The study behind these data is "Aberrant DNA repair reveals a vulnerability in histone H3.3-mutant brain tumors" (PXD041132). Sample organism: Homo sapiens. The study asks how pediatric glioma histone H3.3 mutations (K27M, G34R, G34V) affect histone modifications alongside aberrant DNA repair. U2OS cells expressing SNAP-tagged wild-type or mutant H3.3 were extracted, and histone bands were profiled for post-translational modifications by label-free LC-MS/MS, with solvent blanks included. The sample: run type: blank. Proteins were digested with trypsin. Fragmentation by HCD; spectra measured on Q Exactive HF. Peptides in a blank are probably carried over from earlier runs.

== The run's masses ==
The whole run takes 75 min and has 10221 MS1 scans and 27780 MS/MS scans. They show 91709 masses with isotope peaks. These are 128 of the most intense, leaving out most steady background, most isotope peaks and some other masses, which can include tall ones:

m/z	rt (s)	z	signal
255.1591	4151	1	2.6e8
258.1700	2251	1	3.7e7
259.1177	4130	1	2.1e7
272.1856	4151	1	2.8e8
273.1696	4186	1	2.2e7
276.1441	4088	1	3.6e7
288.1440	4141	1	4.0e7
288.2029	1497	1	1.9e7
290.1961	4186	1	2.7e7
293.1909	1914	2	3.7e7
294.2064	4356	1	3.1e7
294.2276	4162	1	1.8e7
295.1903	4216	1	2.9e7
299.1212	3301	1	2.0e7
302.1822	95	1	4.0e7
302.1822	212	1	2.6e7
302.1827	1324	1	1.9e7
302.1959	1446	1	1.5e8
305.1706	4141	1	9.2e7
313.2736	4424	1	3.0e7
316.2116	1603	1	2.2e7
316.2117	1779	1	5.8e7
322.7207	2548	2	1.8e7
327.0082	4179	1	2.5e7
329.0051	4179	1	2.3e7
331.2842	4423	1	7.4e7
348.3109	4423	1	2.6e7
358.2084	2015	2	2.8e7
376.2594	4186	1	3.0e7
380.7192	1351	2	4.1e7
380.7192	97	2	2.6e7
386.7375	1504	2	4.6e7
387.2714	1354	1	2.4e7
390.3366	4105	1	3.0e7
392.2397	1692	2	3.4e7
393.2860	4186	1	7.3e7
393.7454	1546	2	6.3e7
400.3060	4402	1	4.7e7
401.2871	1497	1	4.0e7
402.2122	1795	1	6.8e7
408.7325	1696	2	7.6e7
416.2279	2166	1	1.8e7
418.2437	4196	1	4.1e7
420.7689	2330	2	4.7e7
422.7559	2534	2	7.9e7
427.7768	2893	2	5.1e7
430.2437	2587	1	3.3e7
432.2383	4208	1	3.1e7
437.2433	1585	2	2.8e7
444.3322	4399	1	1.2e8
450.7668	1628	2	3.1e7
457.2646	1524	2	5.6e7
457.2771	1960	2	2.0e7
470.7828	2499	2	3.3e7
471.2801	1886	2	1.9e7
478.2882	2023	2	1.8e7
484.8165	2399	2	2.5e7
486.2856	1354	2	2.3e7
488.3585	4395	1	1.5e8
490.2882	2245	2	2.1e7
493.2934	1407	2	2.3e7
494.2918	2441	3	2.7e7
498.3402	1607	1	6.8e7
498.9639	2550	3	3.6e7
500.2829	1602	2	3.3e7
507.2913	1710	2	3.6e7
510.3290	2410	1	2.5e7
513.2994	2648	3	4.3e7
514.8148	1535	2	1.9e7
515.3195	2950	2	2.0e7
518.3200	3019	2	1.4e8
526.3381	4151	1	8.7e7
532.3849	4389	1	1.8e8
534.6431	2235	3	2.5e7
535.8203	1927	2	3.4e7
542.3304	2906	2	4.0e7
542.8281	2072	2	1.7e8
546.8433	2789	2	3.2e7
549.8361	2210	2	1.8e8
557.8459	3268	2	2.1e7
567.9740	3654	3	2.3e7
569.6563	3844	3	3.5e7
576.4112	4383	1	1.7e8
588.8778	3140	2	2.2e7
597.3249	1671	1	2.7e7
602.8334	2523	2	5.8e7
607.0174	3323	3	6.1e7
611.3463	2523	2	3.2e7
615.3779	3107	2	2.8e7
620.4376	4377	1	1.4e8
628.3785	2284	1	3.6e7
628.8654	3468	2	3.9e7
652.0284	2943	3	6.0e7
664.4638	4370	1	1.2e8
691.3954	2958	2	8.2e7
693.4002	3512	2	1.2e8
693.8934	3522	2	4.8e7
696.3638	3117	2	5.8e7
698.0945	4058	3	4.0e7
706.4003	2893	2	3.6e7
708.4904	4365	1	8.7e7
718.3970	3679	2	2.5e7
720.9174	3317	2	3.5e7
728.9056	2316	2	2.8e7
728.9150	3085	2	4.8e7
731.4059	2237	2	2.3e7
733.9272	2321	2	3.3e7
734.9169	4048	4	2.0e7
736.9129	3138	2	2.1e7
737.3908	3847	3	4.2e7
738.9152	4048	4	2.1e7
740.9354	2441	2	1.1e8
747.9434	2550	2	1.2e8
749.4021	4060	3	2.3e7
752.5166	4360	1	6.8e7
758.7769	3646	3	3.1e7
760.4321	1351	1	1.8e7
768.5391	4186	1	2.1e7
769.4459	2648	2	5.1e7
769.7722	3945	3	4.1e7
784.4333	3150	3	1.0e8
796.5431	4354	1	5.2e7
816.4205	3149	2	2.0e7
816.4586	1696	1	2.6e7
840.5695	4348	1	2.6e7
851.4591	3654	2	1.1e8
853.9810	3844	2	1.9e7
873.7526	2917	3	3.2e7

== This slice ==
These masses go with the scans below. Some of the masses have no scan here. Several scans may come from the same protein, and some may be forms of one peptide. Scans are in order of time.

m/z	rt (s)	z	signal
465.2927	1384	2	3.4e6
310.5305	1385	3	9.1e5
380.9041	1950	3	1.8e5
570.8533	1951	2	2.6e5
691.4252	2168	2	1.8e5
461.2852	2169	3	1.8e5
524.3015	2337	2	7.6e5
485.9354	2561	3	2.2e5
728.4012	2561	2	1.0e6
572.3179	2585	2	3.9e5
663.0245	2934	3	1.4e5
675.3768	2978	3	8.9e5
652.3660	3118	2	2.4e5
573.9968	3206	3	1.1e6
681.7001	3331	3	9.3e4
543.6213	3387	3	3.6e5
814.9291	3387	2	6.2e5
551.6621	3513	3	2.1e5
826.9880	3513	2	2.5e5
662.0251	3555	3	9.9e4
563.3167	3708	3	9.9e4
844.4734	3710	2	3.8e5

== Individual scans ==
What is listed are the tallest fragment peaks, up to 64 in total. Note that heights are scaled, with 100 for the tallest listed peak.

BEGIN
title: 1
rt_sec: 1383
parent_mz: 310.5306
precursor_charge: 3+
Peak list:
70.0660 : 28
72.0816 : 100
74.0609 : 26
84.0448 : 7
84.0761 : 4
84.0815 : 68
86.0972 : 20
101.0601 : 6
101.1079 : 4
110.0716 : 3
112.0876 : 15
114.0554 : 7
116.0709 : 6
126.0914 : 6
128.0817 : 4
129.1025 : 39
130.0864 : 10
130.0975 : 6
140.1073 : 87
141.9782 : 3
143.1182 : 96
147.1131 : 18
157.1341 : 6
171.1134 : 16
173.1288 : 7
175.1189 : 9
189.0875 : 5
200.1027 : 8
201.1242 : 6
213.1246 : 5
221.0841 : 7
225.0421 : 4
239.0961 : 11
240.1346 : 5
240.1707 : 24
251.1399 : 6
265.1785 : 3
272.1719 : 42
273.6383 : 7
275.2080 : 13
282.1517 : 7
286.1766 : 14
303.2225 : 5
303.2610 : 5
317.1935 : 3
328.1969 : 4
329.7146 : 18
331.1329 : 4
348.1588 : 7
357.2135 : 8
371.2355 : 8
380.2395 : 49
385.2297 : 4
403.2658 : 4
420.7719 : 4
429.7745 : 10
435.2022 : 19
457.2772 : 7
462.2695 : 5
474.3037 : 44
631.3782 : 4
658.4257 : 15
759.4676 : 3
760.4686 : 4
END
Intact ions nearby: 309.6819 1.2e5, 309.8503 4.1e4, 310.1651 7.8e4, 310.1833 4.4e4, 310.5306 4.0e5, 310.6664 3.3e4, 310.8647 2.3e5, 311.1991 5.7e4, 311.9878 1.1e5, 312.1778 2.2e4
Best hit: AVTK(prop)AQKK (0.90)
Protein: Histone H2B type 1-D (H2BC5, P58876) (or a close relative)
Matched peaks:
m/z 147.11: y1
m/z 74.06: y1^2
m/z 275.21: y2
m/z 403.27: y3
m/z 474.30: y4
m/z 658.43: y5
m/z 329.71: y5^2
m/z 759.47: y6
m/z 380.24: y6^2
m/z 429.77: y7^2
m/z 171.11: b2
m/z 328.20: b6^2
m/z 129.10: y1-H2O
m/z 130.09: y1-NH3
m/z 457.28: y4-NH3
m/z 371.24: y6-H2O^2
m/z 420.77: y7-H2O^2
m/z 143.12: a2
m/z 173.13: int. VT-CO
m/z 200.10: int. AQ
m/z 201.12: int. VT
m/z 286.18: int. TK(prop)
m/z 357.21: int. TK(prop)A
m/z 72.08: imm V
m/z 84.04: imm Q-NH3
m/z 84.08: imm K-NH3
m/z 101.11: imm K

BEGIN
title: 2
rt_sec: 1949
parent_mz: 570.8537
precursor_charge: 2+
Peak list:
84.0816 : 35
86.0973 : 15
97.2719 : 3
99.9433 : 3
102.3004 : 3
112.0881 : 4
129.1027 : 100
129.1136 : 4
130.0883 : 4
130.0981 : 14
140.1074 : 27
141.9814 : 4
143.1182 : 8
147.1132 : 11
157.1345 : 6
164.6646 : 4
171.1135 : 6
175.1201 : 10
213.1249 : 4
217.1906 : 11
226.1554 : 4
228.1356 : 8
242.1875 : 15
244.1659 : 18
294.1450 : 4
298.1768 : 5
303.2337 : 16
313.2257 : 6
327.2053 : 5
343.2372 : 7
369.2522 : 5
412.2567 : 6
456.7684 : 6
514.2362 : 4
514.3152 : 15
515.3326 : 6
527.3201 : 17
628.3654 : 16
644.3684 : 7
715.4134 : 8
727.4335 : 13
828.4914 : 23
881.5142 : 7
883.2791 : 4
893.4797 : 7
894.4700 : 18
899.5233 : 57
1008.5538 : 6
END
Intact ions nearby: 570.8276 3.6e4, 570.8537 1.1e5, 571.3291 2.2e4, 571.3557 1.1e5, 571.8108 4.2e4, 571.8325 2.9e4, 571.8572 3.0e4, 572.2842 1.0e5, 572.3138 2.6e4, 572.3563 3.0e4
Best hit: LKATVTPSPVK (0.98)
Protein: Nuclear ubiquitous casein and cyclin-dependent kinase substrate 1 (NUCKS1, Q9H1E3)
Matched peaks:
m/z 147.11: y1
m/z 343.24: y3
m/z 527.32: y5
m/z 628.37: y6
m/z 727.43: y7
m/z 828.49: y8
m/z 899.52: y9
m/z 514.32: y10^2
m/z 242.19: b2
m/z 313.23: b3
m/z 129.10: y1-H2O
m/z 130.09: y1-NH3
m/z 412.26: y4-H2O
m/z 881.51: y9-H2O
m/z 298.18: int. VTP
m/z 84.08: imm K-NH3
m/z 86.10: imm L/I

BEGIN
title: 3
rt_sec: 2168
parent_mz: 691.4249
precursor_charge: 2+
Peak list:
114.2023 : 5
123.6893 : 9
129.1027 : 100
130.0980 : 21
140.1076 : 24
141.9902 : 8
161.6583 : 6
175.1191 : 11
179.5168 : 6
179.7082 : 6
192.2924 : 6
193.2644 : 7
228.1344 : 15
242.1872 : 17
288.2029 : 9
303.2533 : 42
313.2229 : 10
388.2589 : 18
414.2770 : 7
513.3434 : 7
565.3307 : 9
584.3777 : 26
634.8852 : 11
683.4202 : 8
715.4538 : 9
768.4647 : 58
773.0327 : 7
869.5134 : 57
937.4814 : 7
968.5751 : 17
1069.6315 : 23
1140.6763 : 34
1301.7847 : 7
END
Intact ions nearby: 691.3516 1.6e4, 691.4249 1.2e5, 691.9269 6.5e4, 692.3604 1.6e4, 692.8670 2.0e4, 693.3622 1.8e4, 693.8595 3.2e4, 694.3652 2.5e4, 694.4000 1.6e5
Relative to scan 2, the neutral mass is about 241.14 Da heavier. Shared peaks include scan 2's b2 and b3. Shifted by that mass: scan 2's y1 to 388.26 (y3 here), y3 to 584.38 (y5 here), y5 to 768.46 (y7 here), y6 to 869.51 (y8 here), y7 to 968.58 (y9 here).
Best hit: LKATVTPSPVK(prop)GK (0.90)
Protein: Nuclear ubiquitous casein and cyclin-dependent kinase substrate 1 (NUCKS1, Q9H1E3)
Matched peaks:
m/z 388.26: y3
m/z 584.38: y5
m/z 768.46: y7
m/z 869.51: y8
m/z 968.58: y9
m/z 1069.63: y10
m/z 1140.68: y11
m/z 634.89: y12^2
m/z 242.19: b2
m/z 313.22: b3
m/z 414.28: b4
m/z 513.34: b5
m/z 129.10: y1-H2O

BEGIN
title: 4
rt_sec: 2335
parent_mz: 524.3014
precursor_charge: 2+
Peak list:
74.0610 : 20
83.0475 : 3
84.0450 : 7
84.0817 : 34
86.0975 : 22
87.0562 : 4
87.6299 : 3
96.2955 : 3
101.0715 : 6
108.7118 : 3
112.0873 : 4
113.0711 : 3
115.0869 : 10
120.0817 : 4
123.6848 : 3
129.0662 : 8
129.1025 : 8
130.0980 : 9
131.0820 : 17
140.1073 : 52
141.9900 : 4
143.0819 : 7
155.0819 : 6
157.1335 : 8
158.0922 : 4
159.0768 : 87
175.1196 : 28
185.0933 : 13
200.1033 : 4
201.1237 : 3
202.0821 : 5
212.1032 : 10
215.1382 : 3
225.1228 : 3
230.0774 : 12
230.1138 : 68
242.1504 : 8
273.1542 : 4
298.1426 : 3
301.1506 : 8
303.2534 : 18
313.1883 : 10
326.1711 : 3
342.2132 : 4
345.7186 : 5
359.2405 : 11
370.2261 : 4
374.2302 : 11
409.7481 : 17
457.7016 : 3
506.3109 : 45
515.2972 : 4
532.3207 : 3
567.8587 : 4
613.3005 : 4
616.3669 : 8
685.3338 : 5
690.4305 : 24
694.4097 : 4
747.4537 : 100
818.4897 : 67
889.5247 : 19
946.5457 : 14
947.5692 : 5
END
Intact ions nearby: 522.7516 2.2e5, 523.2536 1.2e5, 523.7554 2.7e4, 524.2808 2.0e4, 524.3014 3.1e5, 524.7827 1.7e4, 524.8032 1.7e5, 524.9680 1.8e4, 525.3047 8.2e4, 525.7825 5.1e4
Best hit: TGAAGK(prop)FK(prop)R (0.90)
Protein: Flap endonuclease 1 (FEN1, P39748)
Matched peaks:
m/z 175.12: y1
m/z 359.24: y2
m/z 506.31: y3
m/z 690.43: y4
m/z 345.72: y4^2
m/z 747.45: y5
m/z 374.23: y5^2
m/z 818.49: y6
m/z 409.75: y6^2
m/z 889.52: y7
m/z 946.55: y8
m/z 159.08: b2
m/z 230.11: b3
m/z 301.15: b4
m/z 158.09: y1-NH3
m/z 342.21: y2-NH3
m/z 212.10: b3-H2O
m/z 74.06: a1
m/z 131.08: a2
m/z 273.15: a4
m/z 515.30: prec-H2O^2
m/z 101.07: int. GA-CO
m/z 115.09: int. AA-CO
m/z 129.07: int. GA
m/z 143.08: int. AA
m/z 200.10: int. GAA
m/z 242.15: int. GK(prop)
m/z 313.19: int. AGK(prop)
m/z 112.09: imm R-NH3
m/z 120.08: imm F

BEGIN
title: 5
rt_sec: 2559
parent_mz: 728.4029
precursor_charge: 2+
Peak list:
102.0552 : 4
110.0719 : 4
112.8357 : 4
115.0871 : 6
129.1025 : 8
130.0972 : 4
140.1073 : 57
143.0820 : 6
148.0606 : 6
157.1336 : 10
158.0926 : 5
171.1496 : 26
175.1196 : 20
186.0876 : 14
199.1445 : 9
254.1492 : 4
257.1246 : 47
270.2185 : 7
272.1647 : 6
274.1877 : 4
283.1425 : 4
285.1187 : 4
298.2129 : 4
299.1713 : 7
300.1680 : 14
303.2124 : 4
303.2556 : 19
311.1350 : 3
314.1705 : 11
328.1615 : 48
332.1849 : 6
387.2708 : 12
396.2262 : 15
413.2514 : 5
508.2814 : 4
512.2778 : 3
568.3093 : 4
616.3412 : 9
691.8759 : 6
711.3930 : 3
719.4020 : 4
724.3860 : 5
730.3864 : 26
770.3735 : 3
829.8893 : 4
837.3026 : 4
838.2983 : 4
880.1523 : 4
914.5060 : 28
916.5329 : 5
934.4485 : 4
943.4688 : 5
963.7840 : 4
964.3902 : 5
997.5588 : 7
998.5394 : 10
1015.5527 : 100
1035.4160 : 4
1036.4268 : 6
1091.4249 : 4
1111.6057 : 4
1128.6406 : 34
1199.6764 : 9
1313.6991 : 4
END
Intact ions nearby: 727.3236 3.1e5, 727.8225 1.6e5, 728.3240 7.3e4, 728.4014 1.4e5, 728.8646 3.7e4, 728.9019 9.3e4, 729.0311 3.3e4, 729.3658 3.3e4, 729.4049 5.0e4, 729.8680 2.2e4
Best hit: AANAITK(prop)NNDLVR (0.90)
Protein: Tropomodulin-3 (TMOD3, Q9NYL9)
Matched peaks:
m/z 175.12: y1
m/z 274.19: y2
m/z 387.27: y3
m/z 616.34: y5
m/z 730.39: y6
m/z 914.51: y7
m/z 1015.55: y8
m/z 508.28: y8^2
m/z 1128.64: y9
m/z 1199.68: y10
m/z 143.08: b2
m/z 257.12: b3
m/z 328.16: b4
m/z 158.09: y1-NH3
m/z 1111.61: y9-NH3
m/z 311.14: b4-NH3
m/z 115.09: a2
m/z 300.17: a4
m/z 719.40: prec-H2O^2
m/z 186.09: int. AN
m/z 299.17: int. K(prop)N

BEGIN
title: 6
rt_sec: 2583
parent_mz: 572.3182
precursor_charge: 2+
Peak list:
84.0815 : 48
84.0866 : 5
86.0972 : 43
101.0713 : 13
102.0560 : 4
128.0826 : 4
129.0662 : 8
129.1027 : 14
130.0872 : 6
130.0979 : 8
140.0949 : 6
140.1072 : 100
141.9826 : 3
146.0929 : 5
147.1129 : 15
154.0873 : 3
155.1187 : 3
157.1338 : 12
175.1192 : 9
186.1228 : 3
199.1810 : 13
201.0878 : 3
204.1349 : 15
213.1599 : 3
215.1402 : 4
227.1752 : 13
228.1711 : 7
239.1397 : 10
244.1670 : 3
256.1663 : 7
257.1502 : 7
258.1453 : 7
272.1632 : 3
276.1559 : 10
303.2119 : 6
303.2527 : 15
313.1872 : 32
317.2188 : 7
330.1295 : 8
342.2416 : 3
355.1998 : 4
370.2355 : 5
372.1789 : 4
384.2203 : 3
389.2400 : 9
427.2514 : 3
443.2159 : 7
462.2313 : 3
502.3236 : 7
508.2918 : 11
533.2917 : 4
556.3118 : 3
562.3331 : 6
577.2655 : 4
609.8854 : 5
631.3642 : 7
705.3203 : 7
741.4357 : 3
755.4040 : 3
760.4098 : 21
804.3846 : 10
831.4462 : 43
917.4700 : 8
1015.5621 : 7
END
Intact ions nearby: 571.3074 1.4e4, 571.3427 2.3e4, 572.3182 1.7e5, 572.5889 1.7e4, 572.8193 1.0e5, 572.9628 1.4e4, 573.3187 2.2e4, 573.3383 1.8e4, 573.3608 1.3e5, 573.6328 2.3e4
Best hit: GAK(prop)AEEILEK (0.90)
Protein: Large ribosomal subunit protein uL5 (RPL11, P62913)
Matched peaks:
m/z 147.11: y1
m/z 276.16: y2
m/z 389.24: y3
m/z 502.32: y4
m/z 631.36: y5
m/z 760.41: y6
m/z 831.45: y7
m/z 1015.56: y8
m/z 508.29: y8^2
m/z 129.07: b2
m/z 313.19: b3
m/z 384.22: b4
m/z 129.10: y1-H2O
m/z 130.09: y1-NH3
m/z 258.15: y2-H2O
m/z 101.07: a2
m/z 330.13: int. AEE
m/z 372.18: int. EEI
m/z 443.22: int. AEEI
m/z 84.08: imm K-NH3
m/z 86.10: imm L/I
m/z 102.06: imm E

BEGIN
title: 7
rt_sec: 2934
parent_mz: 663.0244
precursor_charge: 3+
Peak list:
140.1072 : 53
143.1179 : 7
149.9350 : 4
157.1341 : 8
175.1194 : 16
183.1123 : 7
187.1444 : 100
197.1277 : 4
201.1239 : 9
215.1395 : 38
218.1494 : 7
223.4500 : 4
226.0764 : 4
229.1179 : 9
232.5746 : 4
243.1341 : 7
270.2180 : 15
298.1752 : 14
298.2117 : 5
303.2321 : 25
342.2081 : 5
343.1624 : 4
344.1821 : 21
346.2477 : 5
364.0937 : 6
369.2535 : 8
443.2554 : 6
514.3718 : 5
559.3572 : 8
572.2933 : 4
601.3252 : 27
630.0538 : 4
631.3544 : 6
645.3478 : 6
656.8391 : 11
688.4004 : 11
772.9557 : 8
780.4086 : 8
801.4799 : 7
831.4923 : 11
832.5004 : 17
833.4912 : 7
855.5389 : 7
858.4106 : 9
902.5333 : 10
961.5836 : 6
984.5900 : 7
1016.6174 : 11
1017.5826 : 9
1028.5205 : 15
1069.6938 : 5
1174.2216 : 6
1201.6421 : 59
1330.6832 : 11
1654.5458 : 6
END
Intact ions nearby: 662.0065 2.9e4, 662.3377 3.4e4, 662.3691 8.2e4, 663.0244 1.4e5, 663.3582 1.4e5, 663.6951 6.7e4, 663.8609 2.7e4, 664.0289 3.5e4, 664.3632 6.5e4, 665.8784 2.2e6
Best hit: TITLEVEPSDTIENVKAK (0.99)
Protein: Ubiquitin-ribosomal protein eL40 fusion protein (UBA52, P62987) (or a close relative)
Matched peaks:
m/z 218.15: y2
m/z 346.25: y3
m/z 559.36: y5
m/z 688.40: y6
m/z 801.48: y7
m/z 902.53: y8
m/z 1201.64: y11
m/z 601.33: y11^2
m/z 1330.68: y12
m/z 215.14: b2
m/z 201.12: y2-NH3
m/z 443.26: y8-NH3^2
m/z 656.84: y12-H2O^2
m/z 197.13: b2-H2O
m/z 298.18: b3-H2O
m/z 187.14: a2
m/z 229.12: int. EV
m/z 243.13: int. LE
m/z 343.16: int. ENV
m/z 344.18: int. TLE

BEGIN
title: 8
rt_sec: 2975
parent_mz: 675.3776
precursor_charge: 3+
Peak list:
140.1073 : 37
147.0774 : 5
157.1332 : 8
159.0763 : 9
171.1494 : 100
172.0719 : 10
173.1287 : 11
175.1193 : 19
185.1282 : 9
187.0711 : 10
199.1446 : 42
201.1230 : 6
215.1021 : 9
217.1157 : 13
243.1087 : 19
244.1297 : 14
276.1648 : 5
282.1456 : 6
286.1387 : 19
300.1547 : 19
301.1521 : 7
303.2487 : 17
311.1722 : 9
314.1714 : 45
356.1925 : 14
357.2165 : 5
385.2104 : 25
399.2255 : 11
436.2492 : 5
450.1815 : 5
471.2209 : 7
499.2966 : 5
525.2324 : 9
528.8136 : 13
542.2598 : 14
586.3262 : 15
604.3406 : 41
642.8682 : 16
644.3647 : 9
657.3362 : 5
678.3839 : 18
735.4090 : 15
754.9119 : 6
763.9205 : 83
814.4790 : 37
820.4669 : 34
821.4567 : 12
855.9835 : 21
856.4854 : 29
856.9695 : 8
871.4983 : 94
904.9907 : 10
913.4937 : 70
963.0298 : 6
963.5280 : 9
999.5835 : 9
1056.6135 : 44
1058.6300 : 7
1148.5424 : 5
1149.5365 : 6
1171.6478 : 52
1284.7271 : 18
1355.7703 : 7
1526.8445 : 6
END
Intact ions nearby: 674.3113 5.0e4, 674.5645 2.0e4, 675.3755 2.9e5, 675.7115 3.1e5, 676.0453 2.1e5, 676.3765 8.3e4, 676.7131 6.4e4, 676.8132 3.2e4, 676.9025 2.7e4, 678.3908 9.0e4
Best hit: VVDALGNAIDGKGPIGSK(prop)TR (0.55)
Protein: ATP synthase F(1) complex subunit alpha, mitochondrial (ATP5F1A, P25705), if the peptide is right
Matched peaks:
m/z 175.12: y1
m/z 276.16: y2
m/z 604.34: y5
m/z 814.48: y7
m/z 871.50: y8
m/z 436.25: y8^2
m/z 999.58: y9
m/z 1056.61: y10
m/z 528.81: y10^2
m/z 1171.65: y11
m/z 586.33: y11^2
m/z 1284.73: y12
m/z 642.87: y12^2
m/z 1355.77: y13
m/z 678.38: y13^2
m/z 735.41: y14^2
m/z 1526.84: y15
m/z 763.92: y15^2
m/z 820.47: y16^2
m/z 855.98: y17^2
m/z 913.49: y18^2
m/z 963.03: y19^2
m/z 199.14: b2
m/z 314.17: b3
m/z 385.21: b4
m/z 399.23: y7-NH3^2
m/z 754.91: y15-H2O^2
m/z 904.99: y18-NH3^2
m/z 171.15: a2
m/z 357.22: a4
m/z 157.13: int. AL-CO
m/z 159.08: int. DA-CO
m/z 172.07: int. GN
m/z 185.13: int. AL
m/z 187.07: int. DA
m/z 215.10: int. VD
m/z 243.11: int. GNA
m/z 286.14: int. VDA
m/z 300.15: int. DAL
m/z 301.15: int. DGK
m/z 356.19: int. ALGN
m/z 856.49: y17^2 M+1
m/z 963.53: y19^2 M+1

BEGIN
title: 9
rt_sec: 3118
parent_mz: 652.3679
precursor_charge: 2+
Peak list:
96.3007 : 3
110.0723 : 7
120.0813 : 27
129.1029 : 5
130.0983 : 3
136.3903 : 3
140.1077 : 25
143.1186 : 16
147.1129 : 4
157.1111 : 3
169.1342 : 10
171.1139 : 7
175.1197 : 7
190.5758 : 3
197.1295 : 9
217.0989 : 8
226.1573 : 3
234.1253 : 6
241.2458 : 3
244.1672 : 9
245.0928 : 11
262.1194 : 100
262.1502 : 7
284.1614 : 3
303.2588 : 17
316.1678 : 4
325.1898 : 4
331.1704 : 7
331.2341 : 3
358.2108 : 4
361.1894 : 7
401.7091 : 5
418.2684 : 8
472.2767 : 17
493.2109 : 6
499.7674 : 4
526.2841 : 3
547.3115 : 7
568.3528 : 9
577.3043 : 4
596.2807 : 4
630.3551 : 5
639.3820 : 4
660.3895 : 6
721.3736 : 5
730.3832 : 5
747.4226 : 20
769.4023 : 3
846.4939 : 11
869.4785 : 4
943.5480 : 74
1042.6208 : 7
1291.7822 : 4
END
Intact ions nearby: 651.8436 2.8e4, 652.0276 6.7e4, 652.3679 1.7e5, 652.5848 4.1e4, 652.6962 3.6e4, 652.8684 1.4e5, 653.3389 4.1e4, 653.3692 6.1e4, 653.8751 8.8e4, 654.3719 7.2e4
Best hit: FNVPVSLESK(prop)K (0.90)
Protein: SAP domain-containing ribonucleoprotein (SARNP, P82979)
Matched peaks:
m/z 147.11: y1
m/z 331.23: y2
m/z 418.27: y3
m/z 547.31: y4
m/z 660.39: y5
m/z 747.42: y6
m/z 846.49: y7
m/z 943.55: y8
m/z 472.28: y8^2
m/z 1042.62: y9
m/z 262.12: b2
m/z 361.19: b3
m/z 129.10: y1-H2O
m/z 245.09: b2-NH3
m/z 234.13: a2
m/z 169.13: int. VP-CO
m/z 197.13: int. VP
m/z 284.16: int. PVS
m/z 526.28: int. PVSLE
m/z 120.08: imm F

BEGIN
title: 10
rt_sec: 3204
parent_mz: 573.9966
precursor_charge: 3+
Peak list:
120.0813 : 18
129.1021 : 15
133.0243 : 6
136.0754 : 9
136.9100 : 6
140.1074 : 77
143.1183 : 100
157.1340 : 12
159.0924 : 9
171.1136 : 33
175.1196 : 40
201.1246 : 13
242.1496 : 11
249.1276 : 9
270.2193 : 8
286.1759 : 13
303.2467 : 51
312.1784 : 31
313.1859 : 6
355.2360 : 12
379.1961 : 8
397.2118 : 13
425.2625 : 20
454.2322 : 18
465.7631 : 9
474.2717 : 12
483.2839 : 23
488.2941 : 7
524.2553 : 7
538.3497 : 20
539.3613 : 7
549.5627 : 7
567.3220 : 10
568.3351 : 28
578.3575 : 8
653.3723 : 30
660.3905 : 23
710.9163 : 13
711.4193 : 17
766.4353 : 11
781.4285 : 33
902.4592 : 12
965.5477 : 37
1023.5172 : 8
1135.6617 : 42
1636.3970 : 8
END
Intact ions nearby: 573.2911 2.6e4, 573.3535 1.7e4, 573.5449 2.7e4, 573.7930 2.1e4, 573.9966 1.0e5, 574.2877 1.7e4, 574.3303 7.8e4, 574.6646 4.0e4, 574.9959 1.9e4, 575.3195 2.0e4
Best hit: GLETK(prop)GIK(prop)QDLIHR (0.90)
Protein: SAP domain-containing ribonucleoprotein (SARNP, P82979)
Matched peaks:
m/z 175.12: y1
m/z 312.18: y2
m/z 425.26: y3
m/z 538.35: y4
m/z 653.37: y5
m/z 781.43: y6
m/z 965.55: y7
m/z 483.28: y7^2
m/z 1135.66: y9
m/z 568.34: y9^2
m/z 660.39: y10^2
m/z 710.92: y11^2
m/z 171.11: b2
m/z 474.27: y7-H2O^2
m/z 766.44: y12-H2O^2
m/z 567.32: b5-H2O
m/z 143.12: a2
m/z 242.15: int. K(prop)G
m/z 286.18: int. TK(prop)
m/z 313.19: int. K(prop)Q
m/z 355.24: int. K(prop)GI
m/z 711.42: y11^2 M+1

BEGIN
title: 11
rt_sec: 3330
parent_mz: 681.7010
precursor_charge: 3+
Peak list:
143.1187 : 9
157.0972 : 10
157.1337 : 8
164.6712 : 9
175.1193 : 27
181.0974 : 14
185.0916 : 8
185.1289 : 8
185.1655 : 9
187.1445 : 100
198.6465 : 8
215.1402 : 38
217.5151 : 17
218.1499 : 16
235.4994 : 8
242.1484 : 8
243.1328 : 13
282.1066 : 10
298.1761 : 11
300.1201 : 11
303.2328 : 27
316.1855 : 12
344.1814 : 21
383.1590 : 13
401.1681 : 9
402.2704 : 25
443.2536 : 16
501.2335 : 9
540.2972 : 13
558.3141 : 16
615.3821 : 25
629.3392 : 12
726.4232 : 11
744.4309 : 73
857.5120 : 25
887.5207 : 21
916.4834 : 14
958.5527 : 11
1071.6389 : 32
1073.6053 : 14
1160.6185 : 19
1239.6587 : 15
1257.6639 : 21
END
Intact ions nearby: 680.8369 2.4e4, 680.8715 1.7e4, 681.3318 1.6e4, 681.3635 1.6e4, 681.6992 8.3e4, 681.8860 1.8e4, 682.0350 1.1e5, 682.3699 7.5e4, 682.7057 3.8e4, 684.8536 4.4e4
Against scan 7, this peptide measures about 56.03 Da heavier. Recurring here: that scan's b2 and y2. Moved by the same mass: scan 7's y3 to 402.27, y5 to 615.38, y6 to 744.43, y7 to 857.51, y8 to 958.55.
Best hit: TITLEVEPSDTIENVK(prop)AK (0.90)
Protein: Ubiquitin-ribosomal protein eL40 fusion protein (UBA52, P62987) (or a close relative)
Matched peaks:
m/z 218.15: y2
m/z 402.27: y3
m/z 615.38: y5
m/z 744.43: y6
m/z 857.51: y7
m/z 958.55: y8
m/z 1160.62: y10
m/z 1257.66: y11
m/z 629.34: y11^2
m/z 215.14: b2
m/z 316.19: b3
m/z 558.31: b5
m/z 726.42: y6-H2O
m/z 1239.66: y11-H2O
m/z 298.18: b3-H2O
m/z 540.30: b5-H2O
m/z 187.14: a2
m/z 157.10: int. PS-CO
m/z 185.09: int. PS
m/z 243.13: int. LE
m/z 282.11: int. PSD-H2O
m/z 300.12: int. PSD
m/z 344.18: int. TLE
m/z 401.17: int. PSDT
m/z 443.25: int. TLEV

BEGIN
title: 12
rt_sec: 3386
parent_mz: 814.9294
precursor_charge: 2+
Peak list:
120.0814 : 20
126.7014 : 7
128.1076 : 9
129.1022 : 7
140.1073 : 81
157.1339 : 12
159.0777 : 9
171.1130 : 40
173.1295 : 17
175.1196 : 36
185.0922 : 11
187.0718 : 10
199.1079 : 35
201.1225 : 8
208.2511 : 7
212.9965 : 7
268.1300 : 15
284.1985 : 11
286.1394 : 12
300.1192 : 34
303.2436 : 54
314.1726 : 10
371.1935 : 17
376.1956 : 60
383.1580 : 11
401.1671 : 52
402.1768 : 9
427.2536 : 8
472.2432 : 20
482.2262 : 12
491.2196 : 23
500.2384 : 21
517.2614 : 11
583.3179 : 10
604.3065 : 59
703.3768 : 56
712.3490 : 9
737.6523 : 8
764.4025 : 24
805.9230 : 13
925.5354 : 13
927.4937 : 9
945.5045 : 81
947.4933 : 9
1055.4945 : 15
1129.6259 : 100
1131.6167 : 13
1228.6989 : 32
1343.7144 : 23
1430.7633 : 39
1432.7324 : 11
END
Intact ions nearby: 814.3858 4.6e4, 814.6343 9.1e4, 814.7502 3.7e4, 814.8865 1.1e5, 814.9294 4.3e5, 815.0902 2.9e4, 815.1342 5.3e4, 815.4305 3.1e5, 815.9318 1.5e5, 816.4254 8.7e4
Best hit: TPSDVK(prop)ELVLDNSR (0.90)
Protein: Acidic leucine-rich nuclear phosphoprotein 32 family member A (ANP32A, P39687)
Matched peaks:
m/z 175.12: y1
m/z 376.20: y3
m/z 491.22: y4
m/z 604.31: y5
m/z 703.38: y6
m/z 945.50: y8
m/z 1129.63: y9
m/z 1228.70: y10
m/z 1343.71: y11
m/z 1430.76: y12
m/z 764.40: y13^2
m/z 199.11: b2
m/z 286.14: b3
m/z 401.17: b4
m/z 500.24: b5
m/z 927.49: y8-H2O
m/z 268.13: b3-H2O
m/z 383.16: b4-H2O
m/z 482.23: b5-H2O
m/z 171.11: a2
m/z 472.24: a5
m/z 805.92: prec-H2O^2
m/z 185.09: int. PS
m/z 284.20: int. VK(prop)
m/z 300.12: int. PSD
m/z 314.17: int. K(prop)E
m/z 427.25: int. K(prop)EL
m/z 712.35: int. PSDVK(prop)E

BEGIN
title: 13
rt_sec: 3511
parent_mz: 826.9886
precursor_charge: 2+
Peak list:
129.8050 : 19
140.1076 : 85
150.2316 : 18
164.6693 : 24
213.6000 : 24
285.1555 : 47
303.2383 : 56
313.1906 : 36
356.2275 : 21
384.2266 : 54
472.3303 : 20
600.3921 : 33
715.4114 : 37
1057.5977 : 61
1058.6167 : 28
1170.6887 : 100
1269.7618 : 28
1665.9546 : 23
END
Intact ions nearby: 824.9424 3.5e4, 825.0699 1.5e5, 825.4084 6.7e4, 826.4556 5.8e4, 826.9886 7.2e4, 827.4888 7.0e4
Best hit: VVNAVLTQIDQIK(prop)R (0.90)
Protein: Pachytene checkpoint protein 2 homolog (TRIP13, Q15645)
Matched peaks:
m/z 472.33: y3
m/z 600.39: y4
m/z 715.41: y5
m/z 1057.60: y8
m/z 1170.69: y9
m/z 1269.76: y10
m/z 313.19: b3
m/z 384.23: b4
m/z 285.16: int. VNA

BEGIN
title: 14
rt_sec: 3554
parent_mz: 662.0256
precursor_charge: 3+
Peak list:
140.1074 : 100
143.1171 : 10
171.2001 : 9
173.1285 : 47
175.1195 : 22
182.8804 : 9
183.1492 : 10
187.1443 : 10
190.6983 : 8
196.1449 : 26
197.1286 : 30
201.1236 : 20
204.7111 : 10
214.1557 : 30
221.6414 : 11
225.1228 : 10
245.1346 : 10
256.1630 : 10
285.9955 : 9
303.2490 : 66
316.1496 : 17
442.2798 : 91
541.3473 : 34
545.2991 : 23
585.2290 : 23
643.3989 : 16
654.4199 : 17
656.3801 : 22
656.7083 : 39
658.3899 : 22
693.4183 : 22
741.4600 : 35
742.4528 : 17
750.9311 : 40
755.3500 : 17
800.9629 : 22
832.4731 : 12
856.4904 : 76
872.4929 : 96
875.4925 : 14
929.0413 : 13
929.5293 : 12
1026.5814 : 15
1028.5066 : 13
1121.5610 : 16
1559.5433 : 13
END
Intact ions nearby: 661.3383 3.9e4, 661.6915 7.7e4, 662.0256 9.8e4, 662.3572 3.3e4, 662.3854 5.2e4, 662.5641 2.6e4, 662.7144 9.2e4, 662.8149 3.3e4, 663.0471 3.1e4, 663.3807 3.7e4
Best hit: EPM(ox)QTGIK(prop)AVDSLVPIGR with an M+1 precursor (0.40)
Protein: ATP synthase F(1) complex subunit alpha, mitochondrial (ATP5F1A, P25705), if the peptide is right
Matched peaks:
m/z 175.12: y1
m/z 442.28: y4
m/z 221.64: y4^2
m/z 541.35: y5
m/z 654.42: y6
m/z 741.46: y7
m/z 856.49: y8
m/z 1026.58: y10
m/z 1028.51: b9
m/z 585.23: b5-H2O
m/z 755.35: b7-H2O
m/z 316.15: int. DSL

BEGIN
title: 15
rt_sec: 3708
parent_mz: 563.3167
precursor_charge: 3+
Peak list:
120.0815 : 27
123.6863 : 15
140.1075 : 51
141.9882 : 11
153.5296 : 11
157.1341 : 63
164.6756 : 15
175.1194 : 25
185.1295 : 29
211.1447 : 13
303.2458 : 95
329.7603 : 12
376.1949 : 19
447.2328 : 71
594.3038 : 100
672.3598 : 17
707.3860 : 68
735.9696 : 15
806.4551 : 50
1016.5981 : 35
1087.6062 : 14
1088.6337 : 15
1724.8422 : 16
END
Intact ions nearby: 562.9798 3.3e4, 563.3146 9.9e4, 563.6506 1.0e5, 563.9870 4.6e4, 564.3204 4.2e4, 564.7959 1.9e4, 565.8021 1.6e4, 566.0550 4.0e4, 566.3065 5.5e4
Best hit: ALESSIAPIVIFASNR (0.99)
Protein: RuvB-like 1 (RUVBL1, Q9Y265)
Matched peaks:
m/z 175.12: y1
m/z 376.19: y3
m/z 447.23: y4
m/z 594.30: y5
m/z 707.39: y6
m/z 806.46: y7
m/z 1016.60: y9
m/z 185.13: b2
m/z 672.36: b7
m/z 157.13: a2
m/z 211.14: int. PI
m/z 120.08: imm F

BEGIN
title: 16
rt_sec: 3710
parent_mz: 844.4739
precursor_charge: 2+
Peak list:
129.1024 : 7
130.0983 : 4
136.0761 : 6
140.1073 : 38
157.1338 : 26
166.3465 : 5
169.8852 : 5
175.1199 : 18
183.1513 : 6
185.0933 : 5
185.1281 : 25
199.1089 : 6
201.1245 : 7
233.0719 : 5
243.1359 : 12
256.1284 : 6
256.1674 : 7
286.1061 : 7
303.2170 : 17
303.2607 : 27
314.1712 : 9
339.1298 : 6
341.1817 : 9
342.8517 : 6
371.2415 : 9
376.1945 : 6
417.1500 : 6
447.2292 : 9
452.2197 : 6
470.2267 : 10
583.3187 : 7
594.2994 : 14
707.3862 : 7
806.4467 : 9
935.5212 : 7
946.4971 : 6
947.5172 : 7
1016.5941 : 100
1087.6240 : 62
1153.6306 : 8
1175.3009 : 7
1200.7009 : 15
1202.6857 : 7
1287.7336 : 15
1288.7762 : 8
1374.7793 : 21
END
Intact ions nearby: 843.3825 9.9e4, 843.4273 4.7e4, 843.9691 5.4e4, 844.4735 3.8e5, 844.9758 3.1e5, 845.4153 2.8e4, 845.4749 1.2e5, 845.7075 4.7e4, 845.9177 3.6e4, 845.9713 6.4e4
Same neutral mass as scan 15, at another charge and at about the same time. Recurring here: that scan's b2, y1, y3, y4, y5, y6, y7 and y9.
Best hit: ALESSIAPIVIFASNR (0.99)
Protein: RuvB-like 1 (RUVBL1, Q9Y265)
Matched peaks:
m/z 175.12: y1
m/z 376.19: y3
m/z 447.23: y4
m/z 594.30: y5
m/z 707.39: y6
m/z 806.45: y7
m/z 1016.59: y9
m/z 1087.62: y10
m/z 1200.70: y11
m/z 1287.73: y12
m/z 1374.78: y13
m/z 185.13: b2
m/z 314.17: b3
m/z 470.23: b5-H2O
m/z 583.32: b6-H2O
m/z 157.13: a2
m/z 201.12: int. SI
m/z 243.14: int. LE

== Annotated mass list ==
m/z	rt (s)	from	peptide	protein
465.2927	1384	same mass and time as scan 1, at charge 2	AVTK(prop)AQKK	H2BC5 (or a close relative)
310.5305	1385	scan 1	AVTK(prop)AQKK	H2BC5 (or a close relative)
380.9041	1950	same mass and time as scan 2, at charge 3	LKATVTPSPVK	NUCKS1
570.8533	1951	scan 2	LKATVTPSPVK	NUCKS1
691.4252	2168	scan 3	LKATVTPSPVK(prop)GK	NUCKS1
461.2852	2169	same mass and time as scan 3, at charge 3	LKATVTPSPVK(prop)GK	NUCKS1
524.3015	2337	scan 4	TGAAGK(prop)FK(prop)R	FEN1
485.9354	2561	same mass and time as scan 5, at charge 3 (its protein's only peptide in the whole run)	AANAITK(prop)NNDLVR	TMOD3 (rests on one peptide)
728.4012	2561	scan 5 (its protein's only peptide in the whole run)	AANAITK(prop)NNDLVR	TMOD3 (rests on one peptide)
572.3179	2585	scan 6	GAK(prop)AEEILEK	RPL11
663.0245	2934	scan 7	TITLEVEPSDTIENVKAK	UBA52 (or a close relative)
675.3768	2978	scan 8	VVDALGNAIDGKGPIGSK(prop)TR (uncertain)	ATP5F1A, if the peptide is right
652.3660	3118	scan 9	FNVPVSLESK(prop)K	SARNP
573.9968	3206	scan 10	GLETK(prop)GIK(prop)QDLIHR	SARNP
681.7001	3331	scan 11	TITLEVEPSDTIENVK(prop)AK	UBA52 (or a close relative)
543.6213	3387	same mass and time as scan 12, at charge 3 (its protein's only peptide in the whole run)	TPSDVK(prop)ELVLDNSR	ANP32A (rests on one peptide)
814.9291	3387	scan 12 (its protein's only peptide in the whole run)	TPSDVK(prop)ELVLDNSR	ANP32A (rests on one peptide)
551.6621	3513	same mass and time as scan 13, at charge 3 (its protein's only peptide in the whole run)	VVNAVLTQIDQIK(prop)R	TRIP13 (rests on one peptide)
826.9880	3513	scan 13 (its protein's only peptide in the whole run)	VVNAVLTQIDQIK(prop)R	TRIP13 (rests on one peptide)
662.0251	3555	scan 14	EPM(ox)QTGIK(prop)AVDSLVPIGR with an M+1 precursor (only a guess)	ATP5F1A, if the peptide is right
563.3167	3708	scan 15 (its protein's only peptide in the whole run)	ALESSIAPIVIFASNR	RUVBL1 (rests on one peptide)
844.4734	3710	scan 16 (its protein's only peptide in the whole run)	ALESSIAPIVIFASNR	RUVBL1 (rests on one peptide)

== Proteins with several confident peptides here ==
- Scans 2 and 3: 2 peptides of Nuclear ubiquitous casein and cyclin-dependent kinase substrate 1 (NUCKS1, Q9H1E3). These scans cover residues 174-186 of its 243 residues.
- Scans 9 and 10: 2 peptides of SAP domain-containing ribonucleoprotein (SARNP, P82979). These scans cover residues 24-37 and 110-120 of its 210 residues.